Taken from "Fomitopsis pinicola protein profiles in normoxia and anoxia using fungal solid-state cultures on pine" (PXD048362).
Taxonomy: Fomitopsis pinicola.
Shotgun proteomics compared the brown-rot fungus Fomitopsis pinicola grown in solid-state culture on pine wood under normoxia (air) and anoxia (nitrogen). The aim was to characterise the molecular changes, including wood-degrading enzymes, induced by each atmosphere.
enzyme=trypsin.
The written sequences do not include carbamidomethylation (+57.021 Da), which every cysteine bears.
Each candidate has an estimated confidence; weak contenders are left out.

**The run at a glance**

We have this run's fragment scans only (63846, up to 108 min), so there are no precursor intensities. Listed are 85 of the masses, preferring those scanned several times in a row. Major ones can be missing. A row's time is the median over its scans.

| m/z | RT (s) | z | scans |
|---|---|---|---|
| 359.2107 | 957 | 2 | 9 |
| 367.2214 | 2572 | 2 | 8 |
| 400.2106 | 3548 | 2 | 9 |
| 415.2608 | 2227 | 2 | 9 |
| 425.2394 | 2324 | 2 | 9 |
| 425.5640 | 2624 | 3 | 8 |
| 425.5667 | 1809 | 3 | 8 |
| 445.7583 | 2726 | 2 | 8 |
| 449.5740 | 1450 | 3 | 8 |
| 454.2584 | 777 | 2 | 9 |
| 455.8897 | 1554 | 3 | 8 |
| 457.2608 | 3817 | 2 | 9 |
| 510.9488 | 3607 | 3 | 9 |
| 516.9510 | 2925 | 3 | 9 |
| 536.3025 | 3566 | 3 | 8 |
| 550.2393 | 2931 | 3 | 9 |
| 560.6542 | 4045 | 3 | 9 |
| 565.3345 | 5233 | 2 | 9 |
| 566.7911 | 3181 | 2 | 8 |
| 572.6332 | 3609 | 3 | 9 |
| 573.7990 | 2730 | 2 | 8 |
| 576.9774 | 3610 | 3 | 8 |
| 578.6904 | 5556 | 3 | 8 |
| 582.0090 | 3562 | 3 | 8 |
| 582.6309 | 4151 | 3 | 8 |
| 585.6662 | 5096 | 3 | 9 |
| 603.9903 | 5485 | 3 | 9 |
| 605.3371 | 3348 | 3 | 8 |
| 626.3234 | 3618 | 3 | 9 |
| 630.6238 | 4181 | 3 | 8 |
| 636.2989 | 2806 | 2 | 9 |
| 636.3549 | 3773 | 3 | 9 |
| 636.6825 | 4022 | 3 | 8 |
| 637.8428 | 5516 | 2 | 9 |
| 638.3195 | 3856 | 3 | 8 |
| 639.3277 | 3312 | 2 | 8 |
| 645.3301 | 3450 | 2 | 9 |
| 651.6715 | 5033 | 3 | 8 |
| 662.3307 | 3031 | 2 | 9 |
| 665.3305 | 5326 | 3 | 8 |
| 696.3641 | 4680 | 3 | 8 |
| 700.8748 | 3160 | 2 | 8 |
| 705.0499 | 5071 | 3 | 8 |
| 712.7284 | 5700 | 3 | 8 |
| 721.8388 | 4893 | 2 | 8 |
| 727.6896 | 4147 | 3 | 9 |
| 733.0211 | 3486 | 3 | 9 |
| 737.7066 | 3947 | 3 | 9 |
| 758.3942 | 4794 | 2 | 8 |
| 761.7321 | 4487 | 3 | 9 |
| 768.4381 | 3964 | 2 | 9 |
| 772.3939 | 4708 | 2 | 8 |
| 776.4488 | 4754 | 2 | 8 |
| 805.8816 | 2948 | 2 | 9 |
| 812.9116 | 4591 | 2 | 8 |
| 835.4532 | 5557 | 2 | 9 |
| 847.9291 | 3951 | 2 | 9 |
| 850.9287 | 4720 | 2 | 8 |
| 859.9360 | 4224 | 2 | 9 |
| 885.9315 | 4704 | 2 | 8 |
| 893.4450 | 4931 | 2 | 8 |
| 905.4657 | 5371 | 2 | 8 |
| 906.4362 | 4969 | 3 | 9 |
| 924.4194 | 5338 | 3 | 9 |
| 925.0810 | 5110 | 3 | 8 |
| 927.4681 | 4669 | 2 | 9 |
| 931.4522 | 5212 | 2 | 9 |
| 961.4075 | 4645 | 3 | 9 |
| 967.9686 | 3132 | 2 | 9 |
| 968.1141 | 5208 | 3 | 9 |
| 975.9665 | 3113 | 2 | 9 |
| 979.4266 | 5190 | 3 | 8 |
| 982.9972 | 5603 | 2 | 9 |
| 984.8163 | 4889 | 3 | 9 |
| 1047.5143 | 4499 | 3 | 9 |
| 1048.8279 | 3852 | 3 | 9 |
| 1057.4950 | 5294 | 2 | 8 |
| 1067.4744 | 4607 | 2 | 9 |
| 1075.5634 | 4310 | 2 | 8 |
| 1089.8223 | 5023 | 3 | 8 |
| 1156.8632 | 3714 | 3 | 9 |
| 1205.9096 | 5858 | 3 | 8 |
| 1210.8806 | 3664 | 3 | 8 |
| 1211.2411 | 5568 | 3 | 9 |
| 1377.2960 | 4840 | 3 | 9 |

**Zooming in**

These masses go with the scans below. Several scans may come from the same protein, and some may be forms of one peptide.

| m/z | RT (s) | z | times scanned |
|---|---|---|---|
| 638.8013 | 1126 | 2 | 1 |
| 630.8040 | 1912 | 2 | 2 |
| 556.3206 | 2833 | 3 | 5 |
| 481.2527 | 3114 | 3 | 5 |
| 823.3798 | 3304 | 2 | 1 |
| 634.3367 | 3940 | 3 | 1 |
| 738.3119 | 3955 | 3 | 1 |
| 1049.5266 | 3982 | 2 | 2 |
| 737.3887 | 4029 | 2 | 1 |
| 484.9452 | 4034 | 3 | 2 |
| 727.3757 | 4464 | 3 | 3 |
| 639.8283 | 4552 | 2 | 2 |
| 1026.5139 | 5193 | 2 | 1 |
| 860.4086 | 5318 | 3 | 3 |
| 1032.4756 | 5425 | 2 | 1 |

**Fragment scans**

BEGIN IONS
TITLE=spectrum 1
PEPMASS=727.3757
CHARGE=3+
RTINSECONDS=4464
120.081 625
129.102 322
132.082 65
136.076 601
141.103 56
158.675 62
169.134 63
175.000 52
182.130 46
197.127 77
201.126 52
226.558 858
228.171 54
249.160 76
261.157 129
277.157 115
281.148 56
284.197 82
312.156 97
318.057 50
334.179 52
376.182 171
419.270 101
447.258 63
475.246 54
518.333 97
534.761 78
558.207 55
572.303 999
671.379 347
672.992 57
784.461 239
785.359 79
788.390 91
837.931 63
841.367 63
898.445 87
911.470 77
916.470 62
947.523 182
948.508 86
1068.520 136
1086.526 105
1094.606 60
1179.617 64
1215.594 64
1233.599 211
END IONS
Likeliest peptide: KVPESDEITSFYLVPVDGGK, 0.99
What each peak is: 120.081 is imm F | 129.102 is y(1)-18 | 136.076 is imm Y | 169.134 is internal VP-28 | 197.127 is internal VP | 228.171 is b(2) | 249.160 is internal YL-28 | 261.157 is y(3) | 277.157 is internal YL | 312.156 is internal PVD | 376.182 is y(4) | 475.246 is y(5) | 534.761 is b(10)-18^2 | 558.207 is internal PESDE | 572.303 is y(6) | 671.379 is y(7) | 784.461 is y(8) | 785.359 is b(7) | 898.445 is b(8) | 947.523 is y(9) | 1068.520 is b(10)-18 | 1086.526 is b(10) | 1094.606 is y(10) | 1215.594 is b(11)-18 | 1233.599 is b(11)

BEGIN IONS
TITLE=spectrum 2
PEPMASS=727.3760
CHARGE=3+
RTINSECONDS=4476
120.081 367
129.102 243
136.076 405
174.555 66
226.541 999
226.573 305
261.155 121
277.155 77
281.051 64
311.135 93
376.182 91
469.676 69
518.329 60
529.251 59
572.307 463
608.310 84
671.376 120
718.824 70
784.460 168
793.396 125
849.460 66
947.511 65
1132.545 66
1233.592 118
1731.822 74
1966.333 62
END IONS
Same precursor as scan 1 and at about the same time. Shared peaks include that scan's b(11), y(3), y(4), y(6), y(7), y(8) and y(9).
Likeliest peptide: KVPESDEITSFYLVPVDGGK, 0.90
What each peak is: 120.081 is imm F | 129.102 is y(1)-18 | 136.076 is imm Y | 261.155 is y(3) | 277.155 is internal YL | 376.182 is y(4) | 572.307 is y(6) | 608.310 is b(11)-18^2 | 671.376 is y(7) | 784.460 is y(8) | 947.511 is y(9) | 1233.592 is b(11)

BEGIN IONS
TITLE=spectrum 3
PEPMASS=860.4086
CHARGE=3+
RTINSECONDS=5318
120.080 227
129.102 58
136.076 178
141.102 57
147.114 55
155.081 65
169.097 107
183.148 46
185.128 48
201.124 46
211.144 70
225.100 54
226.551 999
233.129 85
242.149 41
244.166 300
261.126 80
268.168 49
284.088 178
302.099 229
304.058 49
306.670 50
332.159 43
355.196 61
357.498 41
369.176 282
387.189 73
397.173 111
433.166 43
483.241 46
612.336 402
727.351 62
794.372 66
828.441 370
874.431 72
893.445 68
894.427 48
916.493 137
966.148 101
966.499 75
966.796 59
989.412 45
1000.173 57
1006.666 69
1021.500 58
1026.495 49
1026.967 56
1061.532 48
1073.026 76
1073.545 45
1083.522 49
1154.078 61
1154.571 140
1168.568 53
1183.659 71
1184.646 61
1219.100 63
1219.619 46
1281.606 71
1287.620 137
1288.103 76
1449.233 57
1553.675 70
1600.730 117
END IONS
Likeliest peptide: EGDILQVSHPYGDFFFDPAAEPK, 0.90
What each peak is: 120.080 is imm F | 129.102 is y(1)-18 | 136.076 is imm Y | 147.114 is y(1) | 244.166 is y(2) | 284.088 is b(3)-18 | 302.099 is b(3) | 306.670 is y(6)^2 | 355.196 is y(3)-18 | 369.176 is internal PAAE | 397.173 is b(4)-18 | 612.336 is y(6) | 874.431 is y(8) | 1021.500 is y(9) | 1026.495 is y(18)^2 | 1168.568 is y(10) | 1600.730 is y(14)

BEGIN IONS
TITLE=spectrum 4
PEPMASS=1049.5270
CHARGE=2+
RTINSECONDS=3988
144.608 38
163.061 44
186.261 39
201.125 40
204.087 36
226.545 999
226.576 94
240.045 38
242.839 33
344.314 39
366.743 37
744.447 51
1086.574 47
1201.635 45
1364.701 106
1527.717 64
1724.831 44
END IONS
Likeliest peptide: TVSSPVYYDGDAVAGQITVR, 0.90
What each peak is: 201.125 is b(2) | 744.447 is y(7) | 1086.574 is y(11) | 1201.635 is y(12) | 1364.701 is y(13)

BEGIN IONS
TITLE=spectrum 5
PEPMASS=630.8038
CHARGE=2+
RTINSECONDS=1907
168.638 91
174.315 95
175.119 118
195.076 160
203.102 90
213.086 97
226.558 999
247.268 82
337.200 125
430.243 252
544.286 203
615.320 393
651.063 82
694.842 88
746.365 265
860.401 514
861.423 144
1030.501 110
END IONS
Likeliest peptide: ETGLNMANPASR, 0.99
What each peak is: 175.119 is y(1) | 203.102 is a(2) | 213.086 is b(2)-18 | 430.243 is y(4) | 544.286 is y(5) | 615.320 is y(6) | 746.365 is y(7) | 860.401 is y(8) | 1030.501 is y(10)

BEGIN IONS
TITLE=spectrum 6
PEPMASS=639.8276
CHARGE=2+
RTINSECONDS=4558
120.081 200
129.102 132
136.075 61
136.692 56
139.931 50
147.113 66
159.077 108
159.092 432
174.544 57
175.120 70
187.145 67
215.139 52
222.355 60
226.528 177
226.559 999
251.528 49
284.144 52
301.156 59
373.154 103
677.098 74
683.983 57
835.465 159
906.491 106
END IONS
Likeliest peptide: DAWAAAYAQLAK, 0.90
What each peak is: 129.102 is y(1)-18 | 136.075 is imm Y | 147.113 is y(1) | 159.077 is a(2) | 159.092 is imm W | 373.154 is b(3) | 835.465 is y(8) | 906.491 is y(9)

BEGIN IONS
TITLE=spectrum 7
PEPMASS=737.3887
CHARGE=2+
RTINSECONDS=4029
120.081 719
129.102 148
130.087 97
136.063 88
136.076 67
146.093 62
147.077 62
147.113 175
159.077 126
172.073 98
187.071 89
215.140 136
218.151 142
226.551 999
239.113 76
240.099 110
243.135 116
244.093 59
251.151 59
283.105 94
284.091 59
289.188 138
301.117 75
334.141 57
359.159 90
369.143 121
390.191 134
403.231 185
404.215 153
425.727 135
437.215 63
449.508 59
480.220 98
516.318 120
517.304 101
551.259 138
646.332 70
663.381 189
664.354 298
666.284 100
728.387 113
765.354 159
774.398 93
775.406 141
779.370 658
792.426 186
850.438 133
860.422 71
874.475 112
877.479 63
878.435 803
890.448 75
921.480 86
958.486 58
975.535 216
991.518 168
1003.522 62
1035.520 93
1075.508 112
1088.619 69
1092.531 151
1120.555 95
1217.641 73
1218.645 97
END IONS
Likeliest peptide: QQEITVFRIPEN, 0.99
What each peak is: 120.081 is imm F | 239.113 is b(2)-18 | 240.099 is b(2)-17 | 244.093 is y(2)-18 | 359.159 is y(3) | 369.143 is b(3)-17 | 664.354 is y(11)-18^2 | 728.387 is precursor-18^2 | 775.406 is y(6) | 874.475 is y(7) | 958.486 is y(8)-17 | 975.535 is y(8) | 1088.619 is y(9) | 1217.641 is y(10) | 1218.645 is y(10)+i
Probably mixed in: LGEHNIDVLEGNEQFINAAK (3+, m/z 737.71): 147.113 is y(1) | 218.151 is y(2) | 289.188 is y(3) | 403.231 is y(4) | 437.215 is b(4) | 516.318 is y(5) | 551.259 is b(5) | 663.381 is y(6) | 779.370 is b(7) | 878.435 is b(8) | 991.518 is b(9)

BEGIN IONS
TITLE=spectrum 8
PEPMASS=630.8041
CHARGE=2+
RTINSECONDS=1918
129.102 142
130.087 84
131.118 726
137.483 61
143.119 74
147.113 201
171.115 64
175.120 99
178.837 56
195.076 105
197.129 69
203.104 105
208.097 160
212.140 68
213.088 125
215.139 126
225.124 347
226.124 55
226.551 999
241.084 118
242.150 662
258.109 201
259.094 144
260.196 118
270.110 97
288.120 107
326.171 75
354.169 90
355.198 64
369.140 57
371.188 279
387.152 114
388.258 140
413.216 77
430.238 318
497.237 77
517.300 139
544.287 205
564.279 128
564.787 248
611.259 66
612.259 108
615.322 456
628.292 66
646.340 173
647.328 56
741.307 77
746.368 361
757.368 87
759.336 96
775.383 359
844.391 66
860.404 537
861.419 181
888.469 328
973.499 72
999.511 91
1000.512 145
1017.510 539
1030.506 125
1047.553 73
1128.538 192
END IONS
Same precursor as scan 5 and at about the same time. Recurring here: scan 5's y(1), y(4), y(5), y(6), y(7), y(8) and y(10).
Likeliest peptide: ETGLNMANPASR, 0.99
What each peak is: 175.120 is y(1) | 203.104 is a(2) | 213.088 is b(2)-18 | 270.110 is b(3)-18 | 288.120 is b(3) | 413.216 is y(4)-17 | 430.238 is y(4) | 497.237 is b(5)-18 | 544.287 is y(5) | 615.322 is y(6) | 746.368 is y(7) | 860.404 is y(8) | 973.499 is y(9) | 1030.506 is y(10)
Probably mixed in: IQEIEEEQIK (2+, m/z 629.83): 147.113 is y(1) | 242.150 is b(2) | 260.196 is y(2) | 388.258 is y(3) | 517.300 is y(4) | 646.340 is y(5) | 775.383 is y(6) | 888.469 is y(7) | 1017.510 is y(8)

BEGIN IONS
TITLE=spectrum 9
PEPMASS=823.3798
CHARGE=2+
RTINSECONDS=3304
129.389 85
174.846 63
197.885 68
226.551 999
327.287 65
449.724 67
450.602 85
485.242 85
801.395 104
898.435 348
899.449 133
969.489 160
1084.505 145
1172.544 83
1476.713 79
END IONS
Likeliest peptide: (-17.03)-QYSLSDAPGKDYYR, 0.90
What each peak is: 449.724 is y(7)^2 | 485.242 is y(8)^2 | 801.395 is y(6) | 898.435 is y(7) | 969.489 is y(8) | 1084.505 is y(9)

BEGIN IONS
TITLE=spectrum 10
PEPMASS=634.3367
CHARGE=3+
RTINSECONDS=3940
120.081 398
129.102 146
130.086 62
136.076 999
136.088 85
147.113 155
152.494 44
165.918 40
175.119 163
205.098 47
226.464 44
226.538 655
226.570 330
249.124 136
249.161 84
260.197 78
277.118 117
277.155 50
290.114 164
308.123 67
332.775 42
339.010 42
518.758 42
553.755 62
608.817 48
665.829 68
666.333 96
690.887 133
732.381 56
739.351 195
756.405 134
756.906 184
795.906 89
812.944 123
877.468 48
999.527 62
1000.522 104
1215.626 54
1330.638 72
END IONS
Likeliest peptide: FEIMDGAPVRGETIPIR, 0.90
What each peak is: 120.081 is imm F | 175.119 is y(1) | 249.124 is a(2) | 277.118 is b(2) | 690.887 is y(13)^2 | 756.405 is y(14)^2 | 756.906 is y(14)^2+i | 812.944 is y(15)^2 | 877.468 is y(16)^2

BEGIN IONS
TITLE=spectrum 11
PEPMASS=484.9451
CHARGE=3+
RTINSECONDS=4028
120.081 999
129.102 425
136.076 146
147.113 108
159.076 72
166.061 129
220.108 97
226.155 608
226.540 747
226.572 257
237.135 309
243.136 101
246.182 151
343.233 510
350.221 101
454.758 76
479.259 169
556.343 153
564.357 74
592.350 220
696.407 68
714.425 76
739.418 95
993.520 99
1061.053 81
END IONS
Likeliest peptide: VHLELFGTGGVPKV, 0.99
What each peak is: 120.081 is imm F | 159.076 is internal GT | 226.155 is internal PK | 237.135 is b(2) | 243.136 is internal LE | 246.182 is y(2) | 343.233 is y(3) | 350.221 is b(3) | 479.259 is b(4) | 556.343 is y(6) | 564.357 is a(5) | 592.350 is b(5) | 696.407 is y(8)-18 | 714.425 is y(8) | 739.418 is b(6) | 993.520 is b(10)-18

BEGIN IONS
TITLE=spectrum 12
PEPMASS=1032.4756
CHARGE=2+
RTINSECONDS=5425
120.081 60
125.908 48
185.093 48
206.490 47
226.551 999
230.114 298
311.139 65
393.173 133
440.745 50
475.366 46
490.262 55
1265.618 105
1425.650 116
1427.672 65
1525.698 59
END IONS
Likeliest peptide: TQYFVCGPTEFMLDVEK, 0.90
What each peak is: 120.081 is imm F | 230.114 is b(2) | 393.173 is b(3) | 1265.618 is y(11) | 1425.650 is y(12)

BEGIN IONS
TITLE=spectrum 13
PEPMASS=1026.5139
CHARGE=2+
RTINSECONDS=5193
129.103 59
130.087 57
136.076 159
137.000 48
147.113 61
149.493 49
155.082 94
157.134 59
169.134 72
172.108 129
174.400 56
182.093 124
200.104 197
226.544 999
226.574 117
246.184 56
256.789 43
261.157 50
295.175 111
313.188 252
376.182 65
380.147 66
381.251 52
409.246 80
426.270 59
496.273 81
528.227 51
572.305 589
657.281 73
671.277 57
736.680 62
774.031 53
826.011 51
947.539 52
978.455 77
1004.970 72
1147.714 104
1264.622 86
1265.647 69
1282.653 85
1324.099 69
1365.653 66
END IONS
Compared with scan 1, the neutral mass is about 128.09 Da lighter. Recurring here: that scan's y(3), y(4) and y(6). Moved by the same mass: scan 1's b(7) to 657.281 (b(6) here).
Likeliest peptide: VPESDEITSFYLVPVDGGK, 0.90
What each peak is: 129.103 is y(1)-18 | 130.087 is y(1)-17 | 136.076 is imm Y | 147.113 is y(1) | 169.134 is a(2) | 261.157 is y(3) | 376.182 is y(4) | 528.227 is b(5) | 572.305 is y(6) | 657.281 is b(6) | 1265.647 is y(12)-17 | 1282.653 is y(12)

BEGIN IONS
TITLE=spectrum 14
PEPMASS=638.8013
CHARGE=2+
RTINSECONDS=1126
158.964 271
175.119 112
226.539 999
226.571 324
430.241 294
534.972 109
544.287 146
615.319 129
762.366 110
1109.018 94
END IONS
Against scan 8, the neutral mass is about 15.99 Da heavier. The peaks in common include scan 8's y(1), y(4), y(5) and y(6). Shifted by that mass: that scan's y(7) to 762.366.
Likeliest peptide: ETGLNM(+15.99)ANPASR, 0.90
What each peak is: 175.119 is y(1) | 430.241 is y(4) | 544.287 is y(5) | 615.319 is y(6) | 762.366 is y(7)

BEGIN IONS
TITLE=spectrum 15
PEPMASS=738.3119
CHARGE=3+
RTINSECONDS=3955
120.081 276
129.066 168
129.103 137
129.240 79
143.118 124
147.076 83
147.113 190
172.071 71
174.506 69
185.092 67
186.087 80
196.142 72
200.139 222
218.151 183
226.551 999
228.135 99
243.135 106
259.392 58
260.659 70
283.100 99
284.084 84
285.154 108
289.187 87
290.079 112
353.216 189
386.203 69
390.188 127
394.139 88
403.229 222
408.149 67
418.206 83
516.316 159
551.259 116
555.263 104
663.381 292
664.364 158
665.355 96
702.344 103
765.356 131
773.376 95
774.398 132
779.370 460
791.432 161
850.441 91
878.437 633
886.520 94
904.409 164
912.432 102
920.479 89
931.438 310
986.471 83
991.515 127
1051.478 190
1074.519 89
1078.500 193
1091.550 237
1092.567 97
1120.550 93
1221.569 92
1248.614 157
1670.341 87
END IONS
Likeliest peptide: ECPSTECGAGIFMAFHQDR, 0.90
What each peak is: 120.081 is imm F | 290.079 is b(2) | 418.206 is y(3) | 555.263 is y(4) | 702.344 is y(5) | 773.376 is y(6) | 904.409 is y(7) | 1051.478 is y(8) | 1221.569 is y(10)
Probably mixed in: LGEHNIDVLEGNEQFINAAK (3+, m/z 737.71): 147.113 is y(1) | 218.151 is y(2) | 289.187 is y(3) | 403.229 is y(4) | 516.316 is y(5) | 551.259 is b(5) | 663.381 is y(6) | 779.370 is b(7) | 878.437 is b(8) | 920.479 is y(8) | 991.515 is b(9) | 1091.550 is y(10)

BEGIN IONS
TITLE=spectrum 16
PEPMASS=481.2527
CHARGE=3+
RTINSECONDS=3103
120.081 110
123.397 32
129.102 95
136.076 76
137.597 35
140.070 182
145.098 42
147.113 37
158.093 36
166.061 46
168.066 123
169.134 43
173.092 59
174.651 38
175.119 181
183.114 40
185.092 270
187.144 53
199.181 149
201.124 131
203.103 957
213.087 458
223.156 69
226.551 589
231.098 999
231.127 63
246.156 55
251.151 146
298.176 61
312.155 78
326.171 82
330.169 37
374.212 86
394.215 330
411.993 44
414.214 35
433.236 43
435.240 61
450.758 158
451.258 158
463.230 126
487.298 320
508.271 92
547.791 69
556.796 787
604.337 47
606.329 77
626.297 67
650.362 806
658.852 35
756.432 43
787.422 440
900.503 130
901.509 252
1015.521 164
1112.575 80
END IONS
Likeliest peptide: TEVPDLHYLQAR, 0.99
What each peak is: 136.076 is imm Y | 158.093 is y(1)-17 | 175.119 is y(1) | 203.103 is a(2) | 213.087 is b(2)-18 | 223.156 is internal LH-28 | 231.098 is b(2) | 246.156 is y(2) | 251.151 is internal LH | 312.155 is b(3)-18 | 326.171 is internal EVP | 330.169 is b(3) | 374.212 is y(3) | 394.215 is y(6)^2 | 414.214 is internal LHY | 450.758 is y(7)^2 | 451.258 is y(7)^2+i | 463.230 is internal PDLH | 487.298 is y(4) | 508.271 is y(8)^2 | 547.791 is y(9)-18^2 | 556.796 is y(9)^2 | 606.329 is y(10)^2 | 626.297 is internal PDLHY | 650.362 is y(5) | 787.422 is y(6) | 900.503 is y(7) | 1015.521 is y(8) | 1112.575 is y(9)

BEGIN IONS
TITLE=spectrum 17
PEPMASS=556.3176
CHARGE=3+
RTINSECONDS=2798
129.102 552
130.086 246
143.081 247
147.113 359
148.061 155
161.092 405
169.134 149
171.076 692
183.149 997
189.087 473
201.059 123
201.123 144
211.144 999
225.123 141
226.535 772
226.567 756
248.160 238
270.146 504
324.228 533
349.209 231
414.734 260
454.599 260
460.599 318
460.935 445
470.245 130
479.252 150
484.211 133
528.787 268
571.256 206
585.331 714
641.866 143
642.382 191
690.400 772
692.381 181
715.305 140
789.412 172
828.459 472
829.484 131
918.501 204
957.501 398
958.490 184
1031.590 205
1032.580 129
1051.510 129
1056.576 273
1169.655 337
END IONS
Likeliest peptide: STVPILVEHGTAITTK, 0.99
What each peak is: 129.102 is y(1)-18 | 130.086 is y(1)-17 | 147.113 is y(1) | 161.092 is a(2) | 171.076 is b(2)-18 | 183.149 is internal PI-28 | 189.087 is b(2) | 201.123 is internal TV | 211.144 is internal PI | 248.160 is y(2) | 270.146 is b(3)-18 | 324.228 is internal PIL | 349.209 is y(3) | 414.734 is y(8)^2 | 460.599 is y(13)^3 | 460.935 is y(13)^3+i | 470.245 is y(9)-18^2 | 479.252 is y(9)^2 | 528.787 is y(10)^2 | 585.331 is y(11)^2 | 641.866 is y(12)^2 | 690.400 is y(13)^2 | 828.459 is y(8) | 957.501 is y(9) | 1056.576 is y(10) | 1169.655 is y(11)

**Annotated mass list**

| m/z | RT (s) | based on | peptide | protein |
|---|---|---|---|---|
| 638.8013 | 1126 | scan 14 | ETGLNM(+15.99)ANPASR | nitric oxide dioxygenase (S8DUY9) |
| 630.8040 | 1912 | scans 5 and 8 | ETGLNMANPASR | nitric oxide dioxygenase (S8DUY9) |
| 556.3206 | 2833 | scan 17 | STVPILVEHGTAITTK | nitric oxide dioxygenase (S8DUY9) |
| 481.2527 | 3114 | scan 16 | TEVPDLHYLQAR | nitric oxide dioxygenase (S8DUY9) |
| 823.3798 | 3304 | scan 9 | (-17.03)-QYSLSDAPGKDYYR | nitric oxide dioxygenase (S8DUY9) |
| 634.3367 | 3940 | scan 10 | FEIMDGAPVRGETIPIR | Vacuolar protein sorting-associated protein 26 (S8EFH9) |
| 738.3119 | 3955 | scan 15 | ECPSTECGAGIFMAFHQDR | Ubiquitin-like domain-containing protein (S8EEM3) |
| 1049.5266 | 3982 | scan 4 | TVSSPVYYDGDAVAGQITVR | Vacuolar protein sorting-associated protein 26 (S8EFH9) |
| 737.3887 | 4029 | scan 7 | QQEITVFRIPEN | Vacuolar protein sorting-associated protein 26 (S8EFH9) |
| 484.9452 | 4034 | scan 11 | VHLELFGTGGVPKV | nitric oxide dioxygenase (S8DUY9) |
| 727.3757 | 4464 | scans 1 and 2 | KVPESDEITSFYLVPVDGGK | nitric oxide dioxygenase (S8DUY9) |
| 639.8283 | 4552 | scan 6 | DAWAAAYAQLAK | nitric oxide dioxygenase (S8DUY9) |
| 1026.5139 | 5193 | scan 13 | VPESDEITSFYLVPVDGGK | nitric oxide dioxygenase (S8DUY9) |
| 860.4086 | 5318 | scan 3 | EGDILQVSHPYGDFFFDPAAEPK | nitric oxide dioxygenase (S8DUY9) |
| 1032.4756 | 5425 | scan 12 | TQYFVCGPTEFMLDVEK | nitric oxide dioxygenase (S8DUY9) |

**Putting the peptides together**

- Scans 1, 2, 3, 5, 6, 8, 9, 11, 12, 13, 14, 16 and 17: 10 peptides of nitric oxide dioxygenase (FOMPIDRAFT_1133164, S8DUY9, Fomitopsis schrenkii). These scans cover residues 13-28, 121-132, 159-178, 192-217, 223-234, 250-272, 375-391 and 403-416 of its 416 residues.
- Scans 4, 7 and 10: 3 peptides of Vacuolar protein sorting-associated protein 26 (FOMPIDRAFT_151006, S8EFH9, Fomitopsis schrenkii). These scans cover residues 34-53, 230-246 and 286-297 of its 297 residues.